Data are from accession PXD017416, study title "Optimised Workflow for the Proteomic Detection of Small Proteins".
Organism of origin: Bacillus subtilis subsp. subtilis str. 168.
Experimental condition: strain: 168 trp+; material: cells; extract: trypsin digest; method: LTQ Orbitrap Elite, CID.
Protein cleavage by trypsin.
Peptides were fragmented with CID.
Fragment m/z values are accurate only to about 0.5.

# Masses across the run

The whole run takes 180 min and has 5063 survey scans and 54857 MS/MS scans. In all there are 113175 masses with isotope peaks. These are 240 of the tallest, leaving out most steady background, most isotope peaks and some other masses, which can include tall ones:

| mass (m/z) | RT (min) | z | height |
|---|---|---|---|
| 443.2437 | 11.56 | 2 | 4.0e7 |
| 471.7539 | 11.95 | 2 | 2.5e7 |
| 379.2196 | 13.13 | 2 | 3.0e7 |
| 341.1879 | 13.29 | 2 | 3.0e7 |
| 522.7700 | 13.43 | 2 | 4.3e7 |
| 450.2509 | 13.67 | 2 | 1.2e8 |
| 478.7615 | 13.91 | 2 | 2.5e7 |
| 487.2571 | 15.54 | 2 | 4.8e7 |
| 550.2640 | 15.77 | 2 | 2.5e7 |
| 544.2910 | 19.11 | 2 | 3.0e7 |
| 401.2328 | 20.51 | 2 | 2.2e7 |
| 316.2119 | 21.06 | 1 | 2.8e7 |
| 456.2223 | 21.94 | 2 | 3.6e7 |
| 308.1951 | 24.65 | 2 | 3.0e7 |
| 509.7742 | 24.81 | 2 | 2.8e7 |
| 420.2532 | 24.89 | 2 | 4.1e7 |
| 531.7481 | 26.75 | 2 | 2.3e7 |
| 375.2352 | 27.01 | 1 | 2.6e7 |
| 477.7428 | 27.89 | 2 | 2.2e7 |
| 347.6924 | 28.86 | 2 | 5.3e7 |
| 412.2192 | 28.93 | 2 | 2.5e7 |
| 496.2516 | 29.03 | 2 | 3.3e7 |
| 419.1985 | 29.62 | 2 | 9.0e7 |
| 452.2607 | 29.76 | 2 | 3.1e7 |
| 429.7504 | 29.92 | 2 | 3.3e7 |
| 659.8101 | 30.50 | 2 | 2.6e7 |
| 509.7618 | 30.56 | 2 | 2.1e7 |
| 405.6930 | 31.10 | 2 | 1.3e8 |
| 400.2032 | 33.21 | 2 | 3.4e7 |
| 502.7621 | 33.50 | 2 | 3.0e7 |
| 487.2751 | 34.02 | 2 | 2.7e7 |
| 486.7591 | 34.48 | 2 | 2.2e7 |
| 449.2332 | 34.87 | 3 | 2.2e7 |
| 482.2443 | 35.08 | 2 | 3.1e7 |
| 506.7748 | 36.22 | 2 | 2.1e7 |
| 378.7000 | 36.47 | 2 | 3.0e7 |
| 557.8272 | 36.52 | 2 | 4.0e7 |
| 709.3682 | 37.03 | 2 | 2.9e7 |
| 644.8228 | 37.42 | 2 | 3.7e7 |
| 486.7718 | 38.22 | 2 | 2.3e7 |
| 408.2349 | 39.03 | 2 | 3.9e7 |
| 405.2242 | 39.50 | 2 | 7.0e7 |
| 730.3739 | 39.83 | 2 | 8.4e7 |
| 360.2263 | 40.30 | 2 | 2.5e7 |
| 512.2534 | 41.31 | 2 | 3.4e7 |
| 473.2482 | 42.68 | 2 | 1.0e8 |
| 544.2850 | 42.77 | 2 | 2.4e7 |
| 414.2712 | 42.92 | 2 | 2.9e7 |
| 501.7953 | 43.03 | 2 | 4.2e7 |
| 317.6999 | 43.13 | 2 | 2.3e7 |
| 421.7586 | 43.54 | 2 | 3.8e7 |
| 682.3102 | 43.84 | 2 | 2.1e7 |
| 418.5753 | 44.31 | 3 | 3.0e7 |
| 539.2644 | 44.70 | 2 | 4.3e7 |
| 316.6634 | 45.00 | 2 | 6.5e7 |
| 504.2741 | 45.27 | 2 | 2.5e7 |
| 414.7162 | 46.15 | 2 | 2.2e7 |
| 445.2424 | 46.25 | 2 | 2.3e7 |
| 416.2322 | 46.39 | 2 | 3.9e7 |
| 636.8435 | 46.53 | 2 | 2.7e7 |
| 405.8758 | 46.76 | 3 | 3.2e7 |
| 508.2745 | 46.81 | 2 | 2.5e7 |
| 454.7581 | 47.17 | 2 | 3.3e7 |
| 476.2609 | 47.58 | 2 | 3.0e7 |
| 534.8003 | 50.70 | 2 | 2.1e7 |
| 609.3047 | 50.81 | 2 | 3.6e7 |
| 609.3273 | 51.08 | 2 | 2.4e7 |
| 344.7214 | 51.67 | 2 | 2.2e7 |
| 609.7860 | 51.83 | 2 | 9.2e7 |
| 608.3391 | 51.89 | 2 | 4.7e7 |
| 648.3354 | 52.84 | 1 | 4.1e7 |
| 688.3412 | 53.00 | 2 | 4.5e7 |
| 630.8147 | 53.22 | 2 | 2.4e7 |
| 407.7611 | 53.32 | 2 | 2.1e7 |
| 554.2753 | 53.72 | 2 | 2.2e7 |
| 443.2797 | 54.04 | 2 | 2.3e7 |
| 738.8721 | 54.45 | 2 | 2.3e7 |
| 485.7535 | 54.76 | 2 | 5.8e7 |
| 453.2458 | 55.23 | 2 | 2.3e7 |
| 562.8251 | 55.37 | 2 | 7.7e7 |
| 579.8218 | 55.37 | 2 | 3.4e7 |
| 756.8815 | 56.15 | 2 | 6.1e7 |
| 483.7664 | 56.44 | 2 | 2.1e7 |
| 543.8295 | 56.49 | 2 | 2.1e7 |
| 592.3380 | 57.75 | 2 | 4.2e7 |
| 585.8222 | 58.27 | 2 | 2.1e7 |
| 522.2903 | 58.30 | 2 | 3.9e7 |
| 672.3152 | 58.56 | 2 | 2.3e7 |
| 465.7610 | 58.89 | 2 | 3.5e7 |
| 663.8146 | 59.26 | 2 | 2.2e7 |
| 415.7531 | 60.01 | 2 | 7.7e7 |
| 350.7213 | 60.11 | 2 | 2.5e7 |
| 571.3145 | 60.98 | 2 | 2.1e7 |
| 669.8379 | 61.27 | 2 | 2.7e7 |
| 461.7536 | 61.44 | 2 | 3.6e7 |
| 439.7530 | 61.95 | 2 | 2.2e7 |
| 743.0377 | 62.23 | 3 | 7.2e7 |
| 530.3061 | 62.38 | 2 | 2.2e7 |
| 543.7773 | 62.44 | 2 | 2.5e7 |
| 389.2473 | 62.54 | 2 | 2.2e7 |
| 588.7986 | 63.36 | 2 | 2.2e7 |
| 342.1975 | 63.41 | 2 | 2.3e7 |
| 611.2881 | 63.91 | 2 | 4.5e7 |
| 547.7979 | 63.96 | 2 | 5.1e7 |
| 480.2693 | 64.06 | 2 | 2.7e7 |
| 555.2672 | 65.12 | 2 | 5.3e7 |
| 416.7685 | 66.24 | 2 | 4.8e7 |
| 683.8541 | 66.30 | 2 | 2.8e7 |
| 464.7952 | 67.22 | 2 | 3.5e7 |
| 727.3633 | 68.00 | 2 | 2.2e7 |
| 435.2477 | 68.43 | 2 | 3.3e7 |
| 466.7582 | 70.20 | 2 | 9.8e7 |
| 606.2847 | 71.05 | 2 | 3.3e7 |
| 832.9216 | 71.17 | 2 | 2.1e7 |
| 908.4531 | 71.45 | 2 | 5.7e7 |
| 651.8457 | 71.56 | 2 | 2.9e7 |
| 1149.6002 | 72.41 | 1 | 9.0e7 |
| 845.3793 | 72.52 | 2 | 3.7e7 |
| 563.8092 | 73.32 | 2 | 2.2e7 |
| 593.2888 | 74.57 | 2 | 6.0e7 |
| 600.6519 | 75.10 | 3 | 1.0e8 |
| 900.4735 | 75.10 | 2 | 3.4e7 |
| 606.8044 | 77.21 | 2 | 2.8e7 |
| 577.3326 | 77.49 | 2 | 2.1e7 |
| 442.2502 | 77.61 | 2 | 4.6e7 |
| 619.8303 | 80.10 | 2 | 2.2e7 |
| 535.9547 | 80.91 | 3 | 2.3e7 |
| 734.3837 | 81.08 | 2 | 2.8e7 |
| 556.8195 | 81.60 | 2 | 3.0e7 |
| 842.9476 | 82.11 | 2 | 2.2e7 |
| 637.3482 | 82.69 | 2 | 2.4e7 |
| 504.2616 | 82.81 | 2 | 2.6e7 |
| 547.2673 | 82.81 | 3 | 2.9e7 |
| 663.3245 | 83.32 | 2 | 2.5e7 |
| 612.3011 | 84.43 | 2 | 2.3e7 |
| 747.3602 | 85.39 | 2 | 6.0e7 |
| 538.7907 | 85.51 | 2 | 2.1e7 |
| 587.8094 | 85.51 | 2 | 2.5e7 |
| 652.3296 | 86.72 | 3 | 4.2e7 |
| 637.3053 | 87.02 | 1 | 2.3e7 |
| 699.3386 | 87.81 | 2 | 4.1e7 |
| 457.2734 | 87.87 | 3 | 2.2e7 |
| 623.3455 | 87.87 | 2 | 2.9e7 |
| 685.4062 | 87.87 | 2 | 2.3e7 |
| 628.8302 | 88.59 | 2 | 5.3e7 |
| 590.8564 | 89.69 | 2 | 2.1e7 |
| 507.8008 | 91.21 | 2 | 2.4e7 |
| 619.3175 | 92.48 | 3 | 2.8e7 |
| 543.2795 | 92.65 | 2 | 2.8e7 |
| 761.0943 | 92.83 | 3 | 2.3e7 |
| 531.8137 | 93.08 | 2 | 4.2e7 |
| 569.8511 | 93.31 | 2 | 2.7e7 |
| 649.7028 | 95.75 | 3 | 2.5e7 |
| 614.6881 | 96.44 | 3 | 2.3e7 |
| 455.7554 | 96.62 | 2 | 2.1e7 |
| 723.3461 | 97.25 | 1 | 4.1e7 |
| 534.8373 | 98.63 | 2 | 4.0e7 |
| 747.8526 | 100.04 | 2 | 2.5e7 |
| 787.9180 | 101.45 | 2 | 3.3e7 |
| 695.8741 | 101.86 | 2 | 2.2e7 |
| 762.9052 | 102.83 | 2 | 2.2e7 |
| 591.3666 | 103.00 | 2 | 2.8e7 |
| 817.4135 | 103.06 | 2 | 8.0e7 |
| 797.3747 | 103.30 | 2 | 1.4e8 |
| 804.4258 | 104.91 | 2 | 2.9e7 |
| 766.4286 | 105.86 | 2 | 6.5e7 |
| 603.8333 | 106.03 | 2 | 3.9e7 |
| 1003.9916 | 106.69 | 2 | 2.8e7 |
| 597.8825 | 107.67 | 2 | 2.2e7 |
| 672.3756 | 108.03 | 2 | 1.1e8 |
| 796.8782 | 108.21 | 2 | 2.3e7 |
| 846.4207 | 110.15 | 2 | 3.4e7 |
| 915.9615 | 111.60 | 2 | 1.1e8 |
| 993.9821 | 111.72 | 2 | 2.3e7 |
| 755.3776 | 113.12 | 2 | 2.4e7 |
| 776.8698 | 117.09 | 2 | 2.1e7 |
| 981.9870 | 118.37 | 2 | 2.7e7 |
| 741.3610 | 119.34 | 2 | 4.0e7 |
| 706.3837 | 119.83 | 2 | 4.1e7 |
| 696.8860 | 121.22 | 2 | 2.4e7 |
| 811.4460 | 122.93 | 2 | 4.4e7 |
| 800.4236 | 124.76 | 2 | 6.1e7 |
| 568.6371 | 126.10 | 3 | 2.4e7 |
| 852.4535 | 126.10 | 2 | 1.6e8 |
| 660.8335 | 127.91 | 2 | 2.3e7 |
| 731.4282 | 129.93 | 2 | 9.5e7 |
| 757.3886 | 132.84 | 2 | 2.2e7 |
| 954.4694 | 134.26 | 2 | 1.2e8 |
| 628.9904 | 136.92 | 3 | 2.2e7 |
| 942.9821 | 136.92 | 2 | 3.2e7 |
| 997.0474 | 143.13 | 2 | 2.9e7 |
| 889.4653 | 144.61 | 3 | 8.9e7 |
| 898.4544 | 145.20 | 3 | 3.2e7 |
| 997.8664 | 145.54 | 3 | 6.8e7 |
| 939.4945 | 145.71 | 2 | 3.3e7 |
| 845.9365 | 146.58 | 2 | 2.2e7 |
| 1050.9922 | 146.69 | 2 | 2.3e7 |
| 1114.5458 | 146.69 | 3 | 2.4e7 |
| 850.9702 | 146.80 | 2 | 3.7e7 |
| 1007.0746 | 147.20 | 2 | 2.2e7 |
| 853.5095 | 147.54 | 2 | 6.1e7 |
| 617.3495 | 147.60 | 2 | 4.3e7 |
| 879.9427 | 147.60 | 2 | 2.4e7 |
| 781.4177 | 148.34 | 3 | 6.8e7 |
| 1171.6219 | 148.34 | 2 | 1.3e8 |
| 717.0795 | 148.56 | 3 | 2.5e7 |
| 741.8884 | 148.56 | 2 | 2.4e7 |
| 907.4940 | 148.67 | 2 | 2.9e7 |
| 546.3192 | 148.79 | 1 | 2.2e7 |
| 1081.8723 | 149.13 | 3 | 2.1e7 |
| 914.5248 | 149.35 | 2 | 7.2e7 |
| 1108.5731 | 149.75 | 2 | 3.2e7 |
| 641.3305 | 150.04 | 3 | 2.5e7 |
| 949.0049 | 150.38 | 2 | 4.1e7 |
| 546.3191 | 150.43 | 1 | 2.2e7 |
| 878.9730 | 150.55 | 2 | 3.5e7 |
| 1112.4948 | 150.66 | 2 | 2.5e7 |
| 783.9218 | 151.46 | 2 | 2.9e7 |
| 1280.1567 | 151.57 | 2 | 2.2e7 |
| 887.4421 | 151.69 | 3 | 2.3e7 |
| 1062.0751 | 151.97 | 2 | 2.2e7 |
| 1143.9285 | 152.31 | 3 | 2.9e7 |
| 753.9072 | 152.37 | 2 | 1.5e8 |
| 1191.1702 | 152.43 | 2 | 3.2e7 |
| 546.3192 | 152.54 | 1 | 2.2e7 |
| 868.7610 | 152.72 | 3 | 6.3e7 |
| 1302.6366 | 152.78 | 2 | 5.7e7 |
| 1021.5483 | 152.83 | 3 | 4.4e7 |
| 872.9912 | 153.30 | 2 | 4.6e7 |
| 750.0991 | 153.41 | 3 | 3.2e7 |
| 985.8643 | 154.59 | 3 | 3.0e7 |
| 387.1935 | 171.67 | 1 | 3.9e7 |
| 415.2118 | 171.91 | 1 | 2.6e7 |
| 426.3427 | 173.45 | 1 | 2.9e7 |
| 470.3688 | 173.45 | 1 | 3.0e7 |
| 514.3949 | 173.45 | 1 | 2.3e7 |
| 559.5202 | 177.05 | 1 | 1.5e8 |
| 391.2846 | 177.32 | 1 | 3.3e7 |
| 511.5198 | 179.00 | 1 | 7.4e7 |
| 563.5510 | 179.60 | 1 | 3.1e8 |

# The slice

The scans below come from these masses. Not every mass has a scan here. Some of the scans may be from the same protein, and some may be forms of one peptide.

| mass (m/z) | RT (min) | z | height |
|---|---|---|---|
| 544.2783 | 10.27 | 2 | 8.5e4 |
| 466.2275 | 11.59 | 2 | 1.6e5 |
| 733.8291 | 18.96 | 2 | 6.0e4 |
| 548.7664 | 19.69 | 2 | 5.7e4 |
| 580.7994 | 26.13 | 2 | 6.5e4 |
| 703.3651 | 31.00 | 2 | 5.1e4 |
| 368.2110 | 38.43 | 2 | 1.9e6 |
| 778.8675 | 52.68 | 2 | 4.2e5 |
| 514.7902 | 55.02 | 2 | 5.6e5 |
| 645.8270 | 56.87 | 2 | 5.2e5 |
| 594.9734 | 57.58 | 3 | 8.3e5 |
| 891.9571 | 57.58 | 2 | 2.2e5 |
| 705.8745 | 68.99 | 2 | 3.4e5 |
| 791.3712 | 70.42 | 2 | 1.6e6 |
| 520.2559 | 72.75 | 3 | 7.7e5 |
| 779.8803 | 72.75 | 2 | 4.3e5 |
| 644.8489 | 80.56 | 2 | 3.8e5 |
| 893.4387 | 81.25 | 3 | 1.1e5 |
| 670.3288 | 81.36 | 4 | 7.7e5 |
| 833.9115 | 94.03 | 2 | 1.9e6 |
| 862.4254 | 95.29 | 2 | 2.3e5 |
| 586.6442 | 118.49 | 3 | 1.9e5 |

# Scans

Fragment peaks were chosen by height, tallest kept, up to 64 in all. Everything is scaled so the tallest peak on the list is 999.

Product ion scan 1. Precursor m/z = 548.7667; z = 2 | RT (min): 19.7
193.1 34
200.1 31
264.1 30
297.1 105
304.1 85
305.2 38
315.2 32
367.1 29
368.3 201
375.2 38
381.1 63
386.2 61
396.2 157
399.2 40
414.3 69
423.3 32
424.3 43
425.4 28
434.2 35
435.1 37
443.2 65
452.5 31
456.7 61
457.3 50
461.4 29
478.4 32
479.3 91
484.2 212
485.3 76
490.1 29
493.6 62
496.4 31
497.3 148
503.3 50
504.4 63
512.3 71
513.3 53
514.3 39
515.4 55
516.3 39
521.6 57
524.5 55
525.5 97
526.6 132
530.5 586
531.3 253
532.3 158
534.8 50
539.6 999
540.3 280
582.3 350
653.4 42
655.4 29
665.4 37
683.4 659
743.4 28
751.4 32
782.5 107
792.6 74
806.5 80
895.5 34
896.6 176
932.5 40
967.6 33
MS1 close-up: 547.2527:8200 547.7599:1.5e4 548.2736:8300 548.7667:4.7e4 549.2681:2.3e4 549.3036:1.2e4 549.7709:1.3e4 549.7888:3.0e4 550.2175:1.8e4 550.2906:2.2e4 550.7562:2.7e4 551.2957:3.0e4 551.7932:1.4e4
Marked peaks:
* 424.3 = y4
* 525.5 = y5 +T
* 582.3 = y6 +G
* 683.4 = y7 +T
* 782.5 = y8 +V
* 896.6 = y9 +N
* 967.6 = y10 +A
* 484.2 = y10^2+
* 315.2 = b3 +EAN
* 414.3 = b4 +V
* 515.4 = b5 +T
* 665.4 = y7-H2O
* 297.1 = b3-H2O
* 396.2 = b4-H2O
* 497.3 = b5-H2O
* 655.4 = b7-H2O
* 932.5 = b10-H2O
* 386.2 = a4
* 539.6 = precursor-H2O^2+
Candidates, best first:
1. EANVTGTGGYK, 0.99
Source protein: Peptide chain release factor 1 (prfA, P45872)

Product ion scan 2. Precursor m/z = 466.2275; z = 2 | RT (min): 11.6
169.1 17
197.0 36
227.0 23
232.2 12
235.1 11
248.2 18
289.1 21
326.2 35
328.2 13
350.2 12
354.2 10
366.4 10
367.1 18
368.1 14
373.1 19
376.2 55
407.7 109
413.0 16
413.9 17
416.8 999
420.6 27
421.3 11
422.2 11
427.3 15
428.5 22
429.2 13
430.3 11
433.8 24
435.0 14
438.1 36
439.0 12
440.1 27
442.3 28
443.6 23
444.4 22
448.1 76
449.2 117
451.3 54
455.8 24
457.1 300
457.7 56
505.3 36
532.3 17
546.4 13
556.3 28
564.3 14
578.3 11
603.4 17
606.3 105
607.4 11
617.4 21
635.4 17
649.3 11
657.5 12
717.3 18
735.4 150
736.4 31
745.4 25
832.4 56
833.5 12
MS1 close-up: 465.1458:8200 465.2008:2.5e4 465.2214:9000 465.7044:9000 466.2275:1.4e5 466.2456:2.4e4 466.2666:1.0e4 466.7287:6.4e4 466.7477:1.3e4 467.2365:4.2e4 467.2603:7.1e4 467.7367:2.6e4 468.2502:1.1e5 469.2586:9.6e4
Marked peaks:
* 289.1 = y3 +GGR
* 376.2 = y4 +S
* 505.3 = y5 +E
* 606.3 = y6 +T
* 735.4 = y7 +E
* 832.4 = y8 +P
* 416.8 = y8^2+
* 197.0 = b2 +VP
* 326.2 = b3 +E
* 556.3 = b5 +TE
* 407.7 = y8-H2O^2+
* 457.1 = precursor-H2O^2+
* 607.4 = y6 iso1
* 736.4 = y7 iso1
* 833.5 = y8 iso1
Candidates, best first:
1. VPETESGGR, 0.99
Source protein: Peptide chain release factor 1 (prfA, P45872)

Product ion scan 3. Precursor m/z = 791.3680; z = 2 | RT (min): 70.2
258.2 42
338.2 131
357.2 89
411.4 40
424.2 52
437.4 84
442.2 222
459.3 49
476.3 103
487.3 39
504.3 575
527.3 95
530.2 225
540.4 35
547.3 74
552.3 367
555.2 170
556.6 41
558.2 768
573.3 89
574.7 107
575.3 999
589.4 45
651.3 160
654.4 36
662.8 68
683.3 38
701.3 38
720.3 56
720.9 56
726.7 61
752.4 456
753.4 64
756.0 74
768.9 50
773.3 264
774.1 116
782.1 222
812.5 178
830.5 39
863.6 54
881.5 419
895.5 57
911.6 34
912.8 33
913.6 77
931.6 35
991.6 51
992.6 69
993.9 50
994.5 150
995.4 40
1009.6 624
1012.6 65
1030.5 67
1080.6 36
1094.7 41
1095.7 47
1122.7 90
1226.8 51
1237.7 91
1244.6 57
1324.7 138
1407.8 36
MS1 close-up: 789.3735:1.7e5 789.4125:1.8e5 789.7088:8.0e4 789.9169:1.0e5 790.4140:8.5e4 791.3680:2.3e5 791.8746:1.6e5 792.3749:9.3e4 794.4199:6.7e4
Marked peaks:
* 338.2 = y2 +YR
* 437.4 = y3 +V
* 552.3 = y4 +D
* 651.3 = y5 +V
* 752.4 = y6 +T
* 881.5 = y7 +E
* 1009.6 = y8 +Q
* 1122.7 = y9 +I
* 1237.7 = y10 +D
* 1324.7 = y11 +S
* 662.8 = y11^2+
* 258.2 = b2 +EQ
* 573.3 = b5 +SDI
* 701.3 = b6 +Q
* 830.5 = b7 +E
* 931.6 = b8 +T
* 1030.5 = b9 +V
* 1244.6 = b11 +DV
* 1407.8 = b12 +Y
* 863.6 = y7-H2O
* 991.6 = y8-H2O
* 992.6 = y8-NH3
* 442.2 = b4-H2O
* 555.2 = b5-H2O
* 683.3 = b6-H2O
* 812.5 = b7-H2O
* 1012.6 = b9-H2O
* 753.4 = y6 iso1
Candidates, best first:
1. EQSDIQETVDVYR, 0.90
Source protein: Peptide chain release factor 1 (prfA, P45872)

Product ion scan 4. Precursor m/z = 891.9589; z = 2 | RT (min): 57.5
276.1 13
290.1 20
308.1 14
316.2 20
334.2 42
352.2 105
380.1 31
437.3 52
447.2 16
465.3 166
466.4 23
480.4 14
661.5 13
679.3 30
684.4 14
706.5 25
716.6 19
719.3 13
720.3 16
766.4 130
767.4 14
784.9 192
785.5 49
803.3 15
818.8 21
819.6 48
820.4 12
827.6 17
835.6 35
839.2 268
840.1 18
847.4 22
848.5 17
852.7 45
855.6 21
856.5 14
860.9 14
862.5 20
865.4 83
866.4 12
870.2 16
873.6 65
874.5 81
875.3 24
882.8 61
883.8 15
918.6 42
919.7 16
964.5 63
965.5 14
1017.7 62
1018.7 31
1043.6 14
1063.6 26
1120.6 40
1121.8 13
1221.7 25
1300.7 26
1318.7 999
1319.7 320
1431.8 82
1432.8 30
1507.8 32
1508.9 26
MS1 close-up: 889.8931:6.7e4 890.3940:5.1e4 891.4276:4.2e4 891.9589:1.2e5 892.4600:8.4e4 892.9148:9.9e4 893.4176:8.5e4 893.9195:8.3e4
Marked peaks:
* 679.3 = y5
* 766.4 = y6 +S
* 865.4 = y7 +V
* 964.5 = y8 +V
* 1063.6 = y9 +V
* 1120.6 = y10 +G
* 1221.7 = y11 +T
* 1318.7 = y12 +P
* 1431.8 = y13 +L
* 784.9 = y14^2+ +H
* 835.6 = y15^2+ +T
* 352.2 = b3 +LTH
* 465.3 = b4 +L
* 819.6 = b8
* 918.6 = b9 +V
* 1017.7 = b10 +V
* 1507.8 = b14
* 847.4 = y7-H2O
* 1300.7 = y12-H2O
* 334.2 = b3-H2O
* 437.3 = a4
* 466.4 = b4 iso1
* 767.4 = y6 iso1
* 866.4 = y7 iso1
* 919.7 = b9 iso1
* 965.5 = y8 iso1
* 1018.7 = b10 iso1
* 1121.8 = y10 iso1
* 1319.7 = y12 iso1
* 1432.8 = y13 iso1
* 1508.9 = b14 iso1
Candidates, best first:
1. LTHLPTGVVVSC[Carbamidomethyl]QDEK, 0.99
Source protein: Peptide chain release factor 1 (prfA, P45872)

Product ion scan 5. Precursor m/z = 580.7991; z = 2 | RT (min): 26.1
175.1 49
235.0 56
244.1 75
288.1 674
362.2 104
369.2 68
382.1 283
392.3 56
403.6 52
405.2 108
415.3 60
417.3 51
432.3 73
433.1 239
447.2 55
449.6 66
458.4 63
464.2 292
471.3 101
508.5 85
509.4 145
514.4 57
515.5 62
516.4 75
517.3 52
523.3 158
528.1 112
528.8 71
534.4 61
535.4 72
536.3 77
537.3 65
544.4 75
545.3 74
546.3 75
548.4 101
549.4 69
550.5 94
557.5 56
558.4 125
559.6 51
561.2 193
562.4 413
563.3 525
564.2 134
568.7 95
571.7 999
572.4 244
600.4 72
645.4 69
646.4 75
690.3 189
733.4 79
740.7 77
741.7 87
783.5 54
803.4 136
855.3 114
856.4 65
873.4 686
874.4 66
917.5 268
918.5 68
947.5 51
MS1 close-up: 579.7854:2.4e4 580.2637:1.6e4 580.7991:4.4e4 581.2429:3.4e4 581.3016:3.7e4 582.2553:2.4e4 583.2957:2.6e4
Marked peaks:
* 175.1 = y1 +R
* 288.1 = y2 +I
* 561.2 = y5 +GTD
* 690.3 = y6 +E
* 803.4 = y7 +L
* 917.5 = y8 +N
* 523.3 = y9^2+ +K
* 244.1 = b2 +DK
* 471.3 = b4 +NL
* 600.4 = b5 +E
* 873.4 = b8 +GTD
* 855.3 = b8-H2O
* 571.7 = precursor-H2O^2+
* 874.4 = b8 iso1
* 918.5 = y8 iso1
Candidates, best first:
1. DKNLEGTDIR, 0.99
Source protein: DNA topoisomerase 4 subunit B (parE, Q59192)

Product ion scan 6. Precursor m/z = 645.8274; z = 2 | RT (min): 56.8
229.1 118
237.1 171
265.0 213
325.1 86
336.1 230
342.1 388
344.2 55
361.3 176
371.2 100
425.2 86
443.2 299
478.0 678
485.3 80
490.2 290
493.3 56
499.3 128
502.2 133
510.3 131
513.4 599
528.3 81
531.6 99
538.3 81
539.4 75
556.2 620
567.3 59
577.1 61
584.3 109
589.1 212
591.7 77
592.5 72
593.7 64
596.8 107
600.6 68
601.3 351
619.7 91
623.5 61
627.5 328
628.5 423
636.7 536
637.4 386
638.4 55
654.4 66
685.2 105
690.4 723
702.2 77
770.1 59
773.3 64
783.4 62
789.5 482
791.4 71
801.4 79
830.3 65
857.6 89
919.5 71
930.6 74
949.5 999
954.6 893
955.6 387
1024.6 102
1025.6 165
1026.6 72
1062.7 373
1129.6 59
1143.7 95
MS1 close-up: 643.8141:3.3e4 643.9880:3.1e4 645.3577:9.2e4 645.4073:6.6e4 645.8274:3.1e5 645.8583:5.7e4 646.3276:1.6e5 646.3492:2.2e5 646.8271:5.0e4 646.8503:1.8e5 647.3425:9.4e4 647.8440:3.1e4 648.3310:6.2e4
Marked peaks:
* 361.3 = y3 +SVR
* 490.2 = y4 +E
* 690.4 = y6 +TV
* 789.5 = y7 +V
* 949.5 = y8 +C[Carbamidomethyl]
* 1062.7 = y9 +L
* 229.1 = b2 +NN
* 342.1 = b3 +L
* 502.2 = b4 +C[Carbamidomethyl]
* 601.3 = b5 +V
* 801.4 = b7 +TV
* 930.6 = b8 +E
* 344.2 = y3-NH3
* 325.1 = b3-NH3
* 485.3 = b4-NH3
* 584.3 = b5-NH3
* 685.2 = b6-NH3
* 783.4 = b7-H2O
* 636.7 = precursor-H2O^2+
Candidates, best first:
1. NNLC[Carbamidomethyl]VTVESVR, 0.99
Source protein: Manganese transport system membrane protein MntC (mntC, O35024)

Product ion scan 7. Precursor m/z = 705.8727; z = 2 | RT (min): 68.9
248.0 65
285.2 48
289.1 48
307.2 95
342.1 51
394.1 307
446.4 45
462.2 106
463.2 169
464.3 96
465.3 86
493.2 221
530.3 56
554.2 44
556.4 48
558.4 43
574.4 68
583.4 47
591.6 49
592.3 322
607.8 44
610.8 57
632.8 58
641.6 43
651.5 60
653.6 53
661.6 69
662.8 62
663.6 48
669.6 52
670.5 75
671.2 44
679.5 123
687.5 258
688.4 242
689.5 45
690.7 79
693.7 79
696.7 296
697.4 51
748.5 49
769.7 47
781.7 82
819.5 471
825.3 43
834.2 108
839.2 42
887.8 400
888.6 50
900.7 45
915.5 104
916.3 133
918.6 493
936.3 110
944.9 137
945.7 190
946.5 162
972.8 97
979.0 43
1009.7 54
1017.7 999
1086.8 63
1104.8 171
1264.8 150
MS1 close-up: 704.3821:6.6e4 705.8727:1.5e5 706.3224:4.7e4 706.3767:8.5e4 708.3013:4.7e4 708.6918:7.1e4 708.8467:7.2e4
Relative to scan 4, the neutral mass is about 372.17 Da lighter. The peaks in common include scan 4's b8, b9 and b10. Moved by the same mass: scan 4's y5 to 307.2 (y2 here), y6 to 394.1 (y3 here), y7 to 493.2 (y4 here), y8 to 592.3 (y5 here), y10 to 748.5 (y7 here).
Marked peaks:
* 307.2 = y2 +C[Carbamidomethyl]Q
* 394.1 = y3 +S
* 493.2 = y4 +V
* 592.3 = y5 +V
* 748.5 = y7 +GV
* 946.5 = y9 +PT
* 819.5 = b8
* 918.6 = b9 +V
* 1017.7 = b10 +V
* 1104.8 = b11 +S
* 1264.8 = b12 +C[Carbamidomethyl]
* 289.1 = y2-H2O
* 574.4 = y5-H2O
* 900.7 = b9-H2O
* 1086.8 = b11-H2O
* 696.7 = precursor-H2O^2+
Candidates, best first:
1. LTHLPTGVVVSC[Carbamidomethyl]Q, 0.99
Source protein: Peptide chain release factor 1 (prfA, P45872)

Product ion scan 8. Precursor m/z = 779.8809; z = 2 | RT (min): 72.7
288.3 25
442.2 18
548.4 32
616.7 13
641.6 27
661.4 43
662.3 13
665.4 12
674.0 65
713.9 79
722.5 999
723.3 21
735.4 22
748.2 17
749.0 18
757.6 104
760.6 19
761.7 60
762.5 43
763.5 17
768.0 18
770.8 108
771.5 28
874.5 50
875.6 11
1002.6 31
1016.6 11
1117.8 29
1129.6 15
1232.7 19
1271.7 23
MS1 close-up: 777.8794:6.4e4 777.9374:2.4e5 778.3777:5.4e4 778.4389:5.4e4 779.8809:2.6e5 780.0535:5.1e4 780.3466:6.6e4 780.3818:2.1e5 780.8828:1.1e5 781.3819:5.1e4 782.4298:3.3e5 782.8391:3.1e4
Marked peaks:
* 288.3 = y2 +IR
* 548.4 = y4 +ME
* 661.4 = y5 +I
* 874.5 = y7 +NV
* 1002.6 = y8 +K
* 1117.8 = y9 +D
* 674.0 = y11^2+ +ND
* 722.5 = y12^2+ +P
* 442.2 = b4
* 1271.7 = b11
* 770.8 = precursor-H2O^2+
* 662.3 = y5 iso1
* 875.6 = y7 iso1
Candidates, best first:
1. DPNDDKNVIMEIR, 0.99
Source protein: Peptide chain release factor 1 (prfA, P45872)

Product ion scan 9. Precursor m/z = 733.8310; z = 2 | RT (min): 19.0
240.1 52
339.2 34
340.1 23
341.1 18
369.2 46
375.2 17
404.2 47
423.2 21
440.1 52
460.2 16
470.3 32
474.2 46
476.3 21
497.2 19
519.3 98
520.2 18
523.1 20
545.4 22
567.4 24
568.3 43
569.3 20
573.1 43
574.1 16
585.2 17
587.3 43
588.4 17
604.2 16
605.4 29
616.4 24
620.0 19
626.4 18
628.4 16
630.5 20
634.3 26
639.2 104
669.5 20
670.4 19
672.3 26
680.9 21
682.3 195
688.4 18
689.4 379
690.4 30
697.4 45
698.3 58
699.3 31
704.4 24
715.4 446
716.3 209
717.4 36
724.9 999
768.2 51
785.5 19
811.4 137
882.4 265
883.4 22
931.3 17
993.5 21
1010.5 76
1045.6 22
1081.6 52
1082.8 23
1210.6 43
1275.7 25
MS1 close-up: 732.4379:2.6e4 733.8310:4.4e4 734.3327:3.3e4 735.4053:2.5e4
Marked peaks:
* 404.2 = y3 +QTR
* 519.3 = y4 +D
* 682.3 = y5 +Y
* 811.4 = y6 +E
* 882.4 = y7 +A
* 1010.5 = y8 +Q
* 1081.6 = y9 +A
* 1210.6 = y10 +E
* 585.2 = b5
* 993.5 = y8-NH3
* 240.1 = b2-NH3
* 369.2 = b3-NH3
* 440.1 = b4-NH3
* 567.4 = b5-H2O
* 568.3 = b5-NH3
* 639.2 = b6-NH3
* 1045.6 = b9-H2O
* 724.9 = precursor-H2O^2+
* 520.2 = y4 iso1
* 569.3 = b5-NH3 iso1
* 883.4 = y7 iso1
Candidates, best first:
1. QQEAQAEYDQTR, 0.99
Source protein: Peptide chain release factor 1 (prfA, P45872)

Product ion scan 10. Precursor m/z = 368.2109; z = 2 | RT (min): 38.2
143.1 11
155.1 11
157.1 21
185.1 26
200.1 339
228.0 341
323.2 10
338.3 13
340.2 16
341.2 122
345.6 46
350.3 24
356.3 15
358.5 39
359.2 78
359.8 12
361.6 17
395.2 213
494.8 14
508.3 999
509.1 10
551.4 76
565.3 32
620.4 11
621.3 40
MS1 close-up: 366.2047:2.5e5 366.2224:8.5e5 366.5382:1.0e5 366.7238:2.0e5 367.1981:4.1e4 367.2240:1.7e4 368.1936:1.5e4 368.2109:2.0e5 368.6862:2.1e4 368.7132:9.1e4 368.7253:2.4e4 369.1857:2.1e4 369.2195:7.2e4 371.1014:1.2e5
Marked peaks:
* 508.3 = y4
* 621.3 = y5 +L
* 228.0 = b3 +GGL
* 157.1 = y1-H2O
* 200.1 = a3
* 359.2 = precursor-H2O^2+
* 509.1 = y4 iso1
Candidates, best first:
1. GGLGIYR, 0.80
2. GGLIGYR, 0.10
Source protein: Prolyl 4-hydroxylase alpha subunit Fe(2+) 2OG dioxygenase domain-containing protein (SC09_Contig17orf00125, A0A0D1KWB1), if the peptide is right

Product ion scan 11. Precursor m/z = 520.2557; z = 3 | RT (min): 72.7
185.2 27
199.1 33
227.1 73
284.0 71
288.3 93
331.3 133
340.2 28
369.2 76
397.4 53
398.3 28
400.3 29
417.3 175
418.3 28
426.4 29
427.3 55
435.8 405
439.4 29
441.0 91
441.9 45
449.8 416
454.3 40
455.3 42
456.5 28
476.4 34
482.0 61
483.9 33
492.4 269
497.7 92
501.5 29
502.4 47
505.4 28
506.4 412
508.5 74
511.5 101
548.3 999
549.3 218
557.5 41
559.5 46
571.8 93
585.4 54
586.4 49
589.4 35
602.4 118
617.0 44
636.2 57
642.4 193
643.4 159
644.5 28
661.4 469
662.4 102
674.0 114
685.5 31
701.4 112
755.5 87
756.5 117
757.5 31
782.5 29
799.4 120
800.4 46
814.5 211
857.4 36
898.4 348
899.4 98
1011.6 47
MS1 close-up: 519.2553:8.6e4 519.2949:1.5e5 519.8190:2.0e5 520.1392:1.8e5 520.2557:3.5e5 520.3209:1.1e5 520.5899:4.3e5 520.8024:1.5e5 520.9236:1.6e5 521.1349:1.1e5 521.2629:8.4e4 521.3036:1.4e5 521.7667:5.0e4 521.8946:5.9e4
Same neutral mass as scan 8, in a different charge state and at about the same time. Recurring here: scan 8's y2, y4, y5 and y11^2+.
Marked peaks:
* 288.3 = y2 +IR
* 417.3 = y3 +E
* 548.3 = y4 +M
* 661.4 = y5 +I
* 331.3 = y5^2+
* 559.5 = y9^2+
* 617.0 = y10^2+ +D
* 674.0 = y11^2+ +N
* 799.4 = b7
* 898.4 = b8 +V
* 449.8 = b8^2+
* 1011.6 = b9 +I
* 506.4 = b9^2+
* 571.8 = b10^2+ +M
* 636.2 = b11^2+ +E
* 441.0 = b8-H2O^2+
* 185.2 = a2
* 497.7 = b9-NH3^2+ or b9-H2O^2+
* 418.3 = y3 iso1
* 549.3 = y4 iso1
* 662.4 = y5 iso1
* 800.4 = b7 iso1
* 899.4 = b8 iso1
Candidates, best first:
1. DPNDDKNVIMEIR, 0.99
Source protein: Peptide chain release factor 1 (prfA, P45872)

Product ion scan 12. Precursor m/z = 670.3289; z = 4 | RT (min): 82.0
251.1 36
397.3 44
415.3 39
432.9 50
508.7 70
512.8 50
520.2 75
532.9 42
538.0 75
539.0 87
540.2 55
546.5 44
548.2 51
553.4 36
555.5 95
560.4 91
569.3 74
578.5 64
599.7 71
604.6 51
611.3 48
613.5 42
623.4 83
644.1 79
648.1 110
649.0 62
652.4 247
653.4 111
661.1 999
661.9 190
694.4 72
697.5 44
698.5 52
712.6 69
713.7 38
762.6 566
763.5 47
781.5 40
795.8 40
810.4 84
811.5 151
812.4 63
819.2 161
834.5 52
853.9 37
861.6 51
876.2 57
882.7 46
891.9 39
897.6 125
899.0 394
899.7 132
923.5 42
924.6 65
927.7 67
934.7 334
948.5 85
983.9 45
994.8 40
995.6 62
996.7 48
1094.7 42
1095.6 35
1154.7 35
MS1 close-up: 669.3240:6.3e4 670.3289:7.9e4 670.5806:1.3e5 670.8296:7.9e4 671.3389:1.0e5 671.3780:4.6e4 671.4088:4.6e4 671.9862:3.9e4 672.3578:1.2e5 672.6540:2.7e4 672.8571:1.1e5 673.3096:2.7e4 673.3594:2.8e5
Marked peaks:
* 762.6 = y13^2+
* 819.2 = y14^2+ +L
* 899.0 = y15^2+ +C[Carbamidomethyl]
* 934.7 = y16^2+ +A
* 983.9 = y17^2+ +V
* 251.1 = b2 +IH
* 611.3 = b6
* 712.6 = b7 +T
* 811.5 = b8 +V
* 882.7 = b9 +A
* 694.4 = b7-H2O
* 623.4 = y16^3+ or y5-H2O
* 713.7 = b7 iso1
* 812.4 = b8 iso1
Candidates, best first:
1. IHTSTATVAC[Carbamidomethyl]LPEAEEVEVDIHEK, 0.90
Source protein: Peptide chain release factor 1 (prfA, P45872)

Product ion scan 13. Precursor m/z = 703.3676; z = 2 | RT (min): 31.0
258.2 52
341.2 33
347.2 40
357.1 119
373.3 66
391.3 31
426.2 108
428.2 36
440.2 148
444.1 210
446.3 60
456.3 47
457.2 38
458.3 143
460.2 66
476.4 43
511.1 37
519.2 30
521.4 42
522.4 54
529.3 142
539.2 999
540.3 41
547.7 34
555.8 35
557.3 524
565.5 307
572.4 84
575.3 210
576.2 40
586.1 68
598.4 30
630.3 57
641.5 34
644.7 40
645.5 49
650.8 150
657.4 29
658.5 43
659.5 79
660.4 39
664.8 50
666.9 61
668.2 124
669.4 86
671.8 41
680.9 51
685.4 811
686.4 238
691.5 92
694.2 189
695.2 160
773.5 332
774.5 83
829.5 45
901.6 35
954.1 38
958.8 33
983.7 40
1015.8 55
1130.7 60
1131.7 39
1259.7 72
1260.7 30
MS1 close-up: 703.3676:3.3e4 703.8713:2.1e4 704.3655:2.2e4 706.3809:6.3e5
Marked peaks:
* 476.4 = y4
* 773.5 = y7 +PVT
* 901.6 = y8 +K
* 565.5 = y11^2+ +NGG
* 391.3 = b3 +FEN
* 829.5 = b8
* 1130.7 = b11 +TSL
* 1259.7 = b12 +E
* 258.2 = y2-H2O
* 458.3 = y4-H2O
* 658.5 = y6-H2O
* 373.3 = b3-H2O
* 694.2 = precursor-H2O^2+
* 774.5 = y7 iso1
* 1131.7 = b11 iso1
* 1260.7 = b12 iso1
Candidates, best first:
1. FENGGKPVTSLEK, 0.99
Source protein: DNA topoisomerase 4 subunit B (parE, Q59192)

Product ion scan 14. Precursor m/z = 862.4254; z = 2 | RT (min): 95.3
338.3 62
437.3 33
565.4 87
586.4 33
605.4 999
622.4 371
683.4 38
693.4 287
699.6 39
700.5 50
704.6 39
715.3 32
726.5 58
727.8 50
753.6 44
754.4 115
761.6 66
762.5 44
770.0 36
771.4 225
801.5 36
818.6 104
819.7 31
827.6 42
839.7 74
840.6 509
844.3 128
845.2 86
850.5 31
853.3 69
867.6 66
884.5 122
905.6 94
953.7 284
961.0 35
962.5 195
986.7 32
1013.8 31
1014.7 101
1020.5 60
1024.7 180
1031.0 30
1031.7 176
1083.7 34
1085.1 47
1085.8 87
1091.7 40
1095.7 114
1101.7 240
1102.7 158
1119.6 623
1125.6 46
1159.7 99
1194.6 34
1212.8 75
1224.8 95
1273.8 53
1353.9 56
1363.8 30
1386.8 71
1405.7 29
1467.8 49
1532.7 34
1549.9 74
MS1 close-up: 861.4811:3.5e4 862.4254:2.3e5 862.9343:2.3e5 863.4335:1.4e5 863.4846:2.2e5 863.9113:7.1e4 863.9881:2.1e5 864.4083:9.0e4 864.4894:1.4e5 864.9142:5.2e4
Marked peaks:
* 338.3 = y2 +YR
* 565.4 = y4 +NL
* 622.4 = y5 +G
* 693.4 = y6 +A
* 840.6 = y7 +F
* 953.7 = y8 +L
* 1024.7 = y9 +A
* 1095.7 = y10 +A
* 1224.8 = y11 +E
* 1353.9 = y12 +E
* 1467.8 = y14 +GG
* 770.0 = y15^2+ +A
* 700.5 = b8
* 771.4 = b9 +A
* 884.5 = b10 +L
* 1031.7 = b11 +F
* 1159.7 = b13 +AG
* 1273.8 = b14 +N
* 1386.8 = b15 +L
* 1549.9 = b16 +Y
* 605.4 = y5-NH3
* 683.4 = b8-NH3
* 754.4 = b9-NH3
Candidates, best first:
1. [Carbamidomethyl]-GAAGGEEAALFAGNLYR, 0.65
Source protein: Peptide chain release factor 1 (prfA, P45872), if the peptide is right

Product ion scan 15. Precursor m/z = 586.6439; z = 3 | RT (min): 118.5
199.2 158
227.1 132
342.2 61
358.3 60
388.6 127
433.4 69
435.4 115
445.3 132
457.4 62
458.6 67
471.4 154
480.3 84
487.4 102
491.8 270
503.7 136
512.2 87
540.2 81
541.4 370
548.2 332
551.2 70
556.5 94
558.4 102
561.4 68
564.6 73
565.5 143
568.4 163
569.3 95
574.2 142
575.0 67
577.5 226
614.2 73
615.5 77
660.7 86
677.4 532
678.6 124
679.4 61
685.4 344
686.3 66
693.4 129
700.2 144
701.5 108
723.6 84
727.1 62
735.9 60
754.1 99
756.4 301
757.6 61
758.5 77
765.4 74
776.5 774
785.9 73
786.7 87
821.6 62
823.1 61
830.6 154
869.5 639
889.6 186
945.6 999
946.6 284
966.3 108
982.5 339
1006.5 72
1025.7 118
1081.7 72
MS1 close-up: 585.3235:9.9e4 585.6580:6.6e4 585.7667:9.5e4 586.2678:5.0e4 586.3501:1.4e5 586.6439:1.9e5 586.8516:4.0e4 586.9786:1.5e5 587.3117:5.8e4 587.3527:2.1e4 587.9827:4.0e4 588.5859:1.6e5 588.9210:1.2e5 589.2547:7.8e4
Marked peaks:
* 433.4 = y4
* 548.2 = y5 +D
* 677.4 = y6 +E
* 776.5 = y7 +V
* 889.6 = y8 +I
* 445.3 = y8^2+
* 765.4 = y14^2+
* 823.1 = y15^2+ +D
* 358.3 = b3 +LDE
* 457.4 = b4 +V
* 556.5 = b5 +V
* 685.4 = b6 +E
* 756.4 = b7 +A
* 869.5 = b8 +L
* 435.4 = b8^2+
* 982.5 = b9 +I
* 491.8 = b9^2+
* 1081.7 = b10 +V
* 541.4 = b10^2+
* 758.5 = y7-H2O
* 754.1 = b14-H2O^2+
* 678.6 = y6 iso1
* 686.3 = b6 iso1
* 757.6 = b7 iso1
Candidates, best first:
1. LDEVVEALIVEDQASK, 0.99
Source protein: Peptide chain release factor 1 (prfA, P45872)

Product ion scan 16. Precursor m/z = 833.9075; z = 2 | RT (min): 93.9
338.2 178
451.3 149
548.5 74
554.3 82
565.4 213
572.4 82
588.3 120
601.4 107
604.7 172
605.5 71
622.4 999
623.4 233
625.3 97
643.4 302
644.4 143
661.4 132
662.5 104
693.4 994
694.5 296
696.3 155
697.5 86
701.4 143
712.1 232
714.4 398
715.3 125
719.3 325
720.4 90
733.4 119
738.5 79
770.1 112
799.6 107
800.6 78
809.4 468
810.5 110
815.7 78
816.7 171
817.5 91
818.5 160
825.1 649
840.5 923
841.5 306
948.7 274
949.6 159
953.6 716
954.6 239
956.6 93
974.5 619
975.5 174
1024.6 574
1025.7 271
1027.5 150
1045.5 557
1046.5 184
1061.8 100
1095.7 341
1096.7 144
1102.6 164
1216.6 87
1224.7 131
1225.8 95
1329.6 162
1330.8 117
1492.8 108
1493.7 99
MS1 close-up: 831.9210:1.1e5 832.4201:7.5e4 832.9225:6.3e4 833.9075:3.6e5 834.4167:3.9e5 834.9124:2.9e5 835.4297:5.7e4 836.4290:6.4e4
Marked peaks:
* 338.2 = y2 +YR
* 451.3 = y3 +L
* 565.4 = y4 +N
* 622.4 = y5 +G
* 693.4 = y6 +A
* 840.5 = y7 +F
* 953.6 = y8 +L
* 1024.6 = y9 +A
* 1095.7 = y10 +A
* 548.5 = y10^2+
* 1224.7 = y11 +E
* 770.1 = y15^2+
* 572.4 = b7
* 643.4 = b8 +A
* 714.4 = b9 +A
* 974.5 = b11 +LF
* 1045.5 = b12 +A
* 1102.6 = b13 +G
* 1216.6 = b14 +N
* 1329.6 = b15 +L
* 1492.8 = b16 +Y
* 554.3 = b7-H2O
* 625.3 = b8-H2O
* 696.3 = b9-H2O
* 809.4 = b10-H2O
* 956.6 = b11-H2O
* 1027.5 = b12-H2O
* 825.1 = precursor-H2O^2+
* 623.4 = y5 iso1
* 644.4 = b8 iso1
* 694.5 = y6 iso1
* 697.5 = b9-H2O iso1
* 715.3 = b9 iso1
* 810.5 = b10-H2O iso1
* 841.5 = y7 iso1
* 954.6 = y8 iso1
* 975.5 = b11 iso1
* 1025.7 = y9 iso1
* 1046.5 = b12 iso1
* 1096.7 = y10 iso1
* 1225.8 = y11 iso1
* 1493.7 = b16 iso1
Candidates, best first:
1. GAAGGEEAALFAGNLYR, 0.90
Source protein: Peptide chain release factor 1 (prfA, P45872)

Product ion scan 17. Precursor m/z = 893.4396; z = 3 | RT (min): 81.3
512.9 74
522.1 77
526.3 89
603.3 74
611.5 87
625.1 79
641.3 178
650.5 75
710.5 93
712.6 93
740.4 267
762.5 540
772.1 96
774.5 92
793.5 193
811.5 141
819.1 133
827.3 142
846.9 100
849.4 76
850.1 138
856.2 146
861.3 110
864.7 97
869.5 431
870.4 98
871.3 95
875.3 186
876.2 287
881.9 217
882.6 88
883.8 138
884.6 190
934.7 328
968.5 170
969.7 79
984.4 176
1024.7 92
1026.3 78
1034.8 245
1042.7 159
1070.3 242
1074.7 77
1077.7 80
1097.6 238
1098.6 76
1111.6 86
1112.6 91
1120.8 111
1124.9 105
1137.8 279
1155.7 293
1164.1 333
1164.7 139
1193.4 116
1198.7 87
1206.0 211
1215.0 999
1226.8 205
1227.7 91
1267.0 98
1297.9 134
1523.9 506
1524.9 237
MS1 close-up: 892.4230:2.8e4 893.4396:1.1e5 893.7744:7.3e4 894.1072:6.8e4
Same neutral mass as scan 12, at another charge. The peaks in common include scan 12's b6, b7, b8, y13^2+, y14^2+, y16^2+ and y17^2+.
Marked peaks:
* 526.3 = y4
* 641.3 = y5 +D
* 740.4 = y6 +V
* 869.5 = y7 +E
* 968.5 = y8 +V
* 1097.6 = y9 +E
* 1226.8 = y10 +E
* 1297.9 = y11 +A
* 1523.9 = y13 +PE
* 762.5 = y13^2+
* 819.1 = y14^2+ +L
* 934.7 = y16^2+ +AC[Carbamidomethyl]
* 984.4 = y17^2+ +V
* 1034.8 = y18^2+ +T
* 1070.3 = y19^2+ +A
* 1120.8 = y20^2+ +T
* 1164.1 = y21^2+ +S
* 1215.0 = y22^2+ +T
* 611.5 = b6
* 712.6 = b7 +T
* 811.5 = b8 +V
* 1042.7 = b10 +AC[Carbamidomethyl]
* 522.1 = b10^2+
* 1155.7 = b11 +L
* 1267.0 = b23^2+
* 650.5 = y17-H2O^3+
* 793.5 = b8-H2O
* 856.2 = b16^2+ or y23^3+
* 870.4 = y7 iso1
* 969.7 = y8 iso1
* 1098.6 = y9 iso1
* 1227.7 = y10 iso1
* 1524.9 = y13 iso1
Candidates, best first:
1. IHTSTATVAC[Carbamidomethyl]LPEAEEVEVDIHEK, 0.99
Source protein: Peptide chain release factor 1 (prfA, P45872)

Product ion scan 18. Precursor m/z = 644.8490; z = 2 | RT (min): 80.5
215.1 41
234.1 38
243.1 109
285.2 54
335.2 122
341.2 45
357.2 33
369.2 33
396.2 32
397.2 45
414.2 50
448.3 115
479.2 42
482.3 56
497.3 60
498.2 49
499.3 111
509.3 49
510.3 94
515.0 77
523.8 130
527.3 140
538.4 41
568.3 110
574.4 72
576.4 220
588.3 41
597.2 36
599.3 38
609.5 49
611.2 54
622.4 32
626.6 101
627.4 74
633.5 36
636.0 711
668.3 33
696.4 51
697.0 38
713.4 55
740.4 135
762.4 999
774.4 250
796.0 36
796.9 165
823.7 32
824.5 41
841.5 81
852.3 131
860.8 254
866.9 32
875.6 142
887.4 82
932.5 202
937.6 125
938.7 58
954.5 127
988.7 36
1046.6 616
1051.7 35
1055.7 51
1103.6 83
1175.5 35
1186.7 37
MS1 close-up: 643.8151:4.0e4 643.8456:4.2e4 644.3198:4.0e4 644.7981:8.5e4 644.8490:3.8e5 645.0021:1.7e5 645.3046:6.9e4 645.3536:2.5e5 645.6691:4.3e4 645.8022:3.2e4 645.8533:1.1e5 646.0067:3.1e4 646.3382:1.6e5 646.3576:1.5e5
Marked peaks:
* 234.1 = y2 +SK
* 335.2 = y3 +T
* 448.3 = y4 +I
* 576.4 = y5 +Q
* 762.4 = y6 +W
* 875.6 = y7 +I
* 932.5 = y8 +G
* 1046.6 = y9 +N
* 523.8 = y9^2+
* 588.3 = y10^2+ +E
* 243.1 = b2 +IE
* 357.2 = b3 +N
* 414.2 = b4 +G
* 527.3 = b5 +I
* 713.4 = b6 +W
* 841.5 = b7 +Q
* 954.5 = b8 +I
* 1055.7 = b9 +T
* 396.2 = b4-H2O
* 397.2 = b4-NH3
* 509.3 = b5-H2O
* 510.3 = b5-NH3
* 696.4 = b6-NH3
* 824.5 = b7-NH3
* 937.6 = b8-NH3
* 215.1 = a2
* 499.3 = a5
* 636.0 = precursor-H2O^2+
* 938.7 = b8-NH3 iso1
Candidates, best first:
1. IENGIWQITSK, 0.99
Source protein: Manganese transport system membrane protein MntC (mntC, O35024)

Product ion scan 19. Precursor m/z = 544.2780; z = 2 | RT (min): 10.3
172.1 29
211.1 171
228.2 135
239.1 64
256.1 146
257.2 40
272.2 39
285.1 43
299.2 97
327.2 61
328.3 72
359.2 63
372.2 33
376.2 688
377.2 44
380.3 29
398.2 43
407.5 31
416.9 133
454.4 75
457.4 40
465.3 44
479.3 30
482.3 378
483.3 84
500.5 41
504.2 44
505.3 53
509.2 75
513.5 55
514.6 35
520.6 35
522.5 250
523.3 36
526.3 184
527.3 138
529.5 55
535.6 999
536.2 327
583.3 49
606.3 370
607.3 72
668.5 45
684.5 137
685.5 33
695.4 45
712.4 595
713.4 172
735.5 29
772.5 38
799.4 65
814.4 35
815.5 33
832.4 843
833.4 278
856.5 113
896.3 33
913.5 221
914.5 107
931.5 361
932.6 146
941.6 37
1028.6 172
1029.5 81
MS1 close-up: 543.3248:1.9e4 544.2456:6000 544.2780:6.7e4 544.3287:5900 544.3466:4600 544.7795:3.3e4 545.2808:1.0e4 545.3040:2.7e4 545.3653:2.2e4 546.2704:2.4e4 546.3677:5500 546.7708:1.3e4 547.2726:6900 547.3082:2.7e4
Compared with scan 2, this peptide measures about 156.10 Da heavier. The peaks in common include scan 2's y4, y5, y6, y8 and y8^2+. Shifted by that mass: scan 2's b3 to 482.3 (b4 here), b5 to 712.4 (b6 here).
Marked peaks:
* 376.2 = y4
* 505.3 = y5 +E
* 606.3 = y6 +T
* 832.4 = y8 +PE
* 416.9 = y8^2+
* 931.5 = y9 +V
* 256.1 = b2 +RV
* 482.3 = b4 +PE
* 583.3 = b5 +T
* 712.4 = b6 +E
* 799.4 = b7 +S
* 856.5 = b8 +G
* 913.5 = b9 +G
* 272.2 = y3-NH3
* 814.4 = y8-H2O
* 239.1 = b2-NH3
* 465.3 = b4-NH3
* 695.4 = b6-NH3
* 896.3 = b9-NH3
* 228.2 = a2
* 535.6 = precursor-H2O^2+
* 536.2 = precursor-NH3^2+
* 377.2 = y4 iso1
* 483.3 = b4 iso1
* 607.3 = y6 iso1
* 713.4 = b6 iso1
* 833.4 = y8 iso1
* 932.6 = y9 iso1
Candidates, best first:
1. RVPETESGGR, 0.99
Source protein: Peptide chain release factor 1 (prfA, P45872)

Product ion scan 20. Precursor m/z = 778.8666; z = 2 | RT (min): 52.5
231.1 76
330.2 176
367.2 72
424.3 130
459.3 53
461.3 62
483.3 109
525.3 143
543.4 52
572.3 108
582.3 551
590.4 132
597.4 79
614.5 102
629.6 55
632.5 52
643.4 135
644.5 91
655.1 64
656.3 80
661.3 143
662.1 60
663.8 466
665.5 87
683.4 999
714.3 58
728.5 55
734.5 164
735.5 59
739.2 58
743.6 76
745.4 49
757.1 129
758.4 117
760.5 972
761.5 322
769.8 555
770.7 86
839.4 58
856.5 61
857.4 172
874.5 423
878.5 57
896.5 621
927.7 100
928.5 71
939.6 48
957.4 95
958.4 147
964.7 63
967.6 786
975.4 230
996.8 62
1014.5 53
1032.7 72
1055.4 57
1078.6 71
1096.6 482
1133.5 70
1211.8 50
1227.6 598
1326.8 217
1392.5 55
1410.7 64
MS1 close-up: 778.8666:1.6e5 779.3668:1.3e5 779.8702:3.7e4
Relative to scan 1, this peptide measures about 460.20 Da heavier. Shared peaks include that scan's y4, y5, y6, y7, y9 and y10. Shifted by that mass: scan 1's b4 to 874.5 (b8 here), b5 to 975.4 (b9 here).
Marked peaks:
* 367.2 = y3 +GYK
* 424.3 = y4 +G
* 525.3 = y5 +T
* 582.3 = y6 +G
* 683.4 = y7 +T
* 896.5 = y9 +NV
* 967.6 = y10 +A
* 1096.6 = y11 +E
* 1227.6 = y12 +M
* 614.5 = y12^2+
* 1326.8 = y13 +V
* 663.8 = y13^2+
* 728.5 = y14^2+ +E
* 231.1 = b2 +TE
* 330.2 = b3 +V
* 461.3 = b4 +M
* 590.4 = b5 +E
* 661.3 = b6 +A
* 874.5 = b8 +NV
* 975.4 = b9 +T
* 1032.7 = b10 +G
* 1133.5 = b11 +T
* 1410.7 = b14 +GGY
* 665.5 = y7-H2O
* 878.5 = y9-H2O
* 1078.6 = y11-H2O
* 572.3 = b5-H2O
* 643.4 = b6-H2O
* 758.4 = b7-NH3
* 856.5 = b8-H2O
* 857.4 = b8-NH3
* 957.4 = b9-H2O
* 958.4 = b9-NH3
* 1014.5 = b10-H2O
* 769.8 = precursor-H2O^2+
Candidates, best first:
1. TEVMEANVTGTGGYK, 0.99
Source protein: Peptide chain release factor 1 (prfA, P45872)

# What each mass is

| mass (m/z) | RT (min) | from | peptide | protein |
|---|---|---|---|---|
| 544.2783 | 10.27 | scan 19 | RVPETESGGR | prfA |
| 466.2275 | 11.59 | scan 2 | VPETESGGR | prfA |
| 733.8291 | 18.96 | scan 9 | QQEAQAEYDQTR | prfA |
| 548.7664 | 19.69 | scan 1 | EANVTGTGGYK | prfA |
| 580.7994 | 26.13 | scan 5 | DKNLEGTDIR | parE |
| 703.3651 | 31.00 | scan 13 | FENGGKPVTSLEK | parE |
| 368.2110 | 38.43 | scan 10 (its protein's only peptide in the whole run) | GGLGIYR (uncertain) | Prolyl 4-hydroxylase alpha subunit Fe(2+) 2OG dioxygenase domain-containing protein (A0A0D1KWB1), if the peptide is right (rests on one peptide) |
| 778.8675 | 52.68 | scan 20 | TEVMEANVTGTGGYK | prfA |
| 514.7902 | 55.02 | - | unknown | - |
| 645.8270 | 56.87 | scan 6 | NNLC[Carbamidomethyl]VTVESVR | mntC |
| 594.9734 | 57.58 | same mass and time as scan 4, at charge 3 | LTHLPTGVVVSC[Carbamidomethyl]QDEK | prfA |
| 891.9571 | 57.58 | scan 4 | LTHLPTGVVVSC[Carbamidomethyl]QDEK | prfA |
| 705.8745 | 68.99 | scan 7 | LTHLPTGVVVSC[Carbamidomethyl]Q | prfA |
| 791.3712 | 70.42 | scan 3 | EQSDIQETVDVYR | prfA |
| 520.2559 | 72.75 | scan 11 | DPNDDKNVIMEIR | prfA |
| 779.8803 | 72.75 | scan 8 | DPNDDKNVIMEIR | prfA |
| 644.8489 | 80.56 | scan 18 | IENGIWQITSK | mntC |
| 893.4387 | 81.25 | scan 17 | IHTSTATVAC[Carbamidomethyl]LPEAEEVEVDIHEK | prfA |
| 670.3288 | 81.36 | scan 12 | IHTSTATVAC[Carbamidomethyl]LPEAEEVEVDIHEK | prfA |
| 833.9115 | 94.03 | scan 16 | GAAGGEEAALFAGNLYR | prfA |
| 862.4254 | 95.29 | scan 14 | [Carbamidomethyl]-GAAGGEEAALFAGNLYR (uncertain) | prfA, if the peptide is right |
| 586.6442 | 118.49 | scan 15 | LDEVVEALIVEDQASK | prfA |

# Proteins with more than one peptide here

- Scans 1, 2, 3, 4, 7, 8, 9, 11, 12, 15, 16, 17, 19 and 20: 12 peptides of Peptide chain release factor 1 (prfA, P45872). These scans cover residues 37-49, 103-132, 145-159, 185-218, 244-259, 281-292 and 335-350 of its 356 residues. Scan 14 may belong here too.
- Scans 5 and 13: 2 peptides of DNA topoisomerase 4 subunit B (parE, Q59192). These scans cover residues 147-159 and 308-317 of its 655 residues.
- Scans 6 and 18: 2 peptides of Manganese transport system membrane protein MntC (mntC, O35024). These scans cover residues 312-322 and 348-358 of its 435 residues.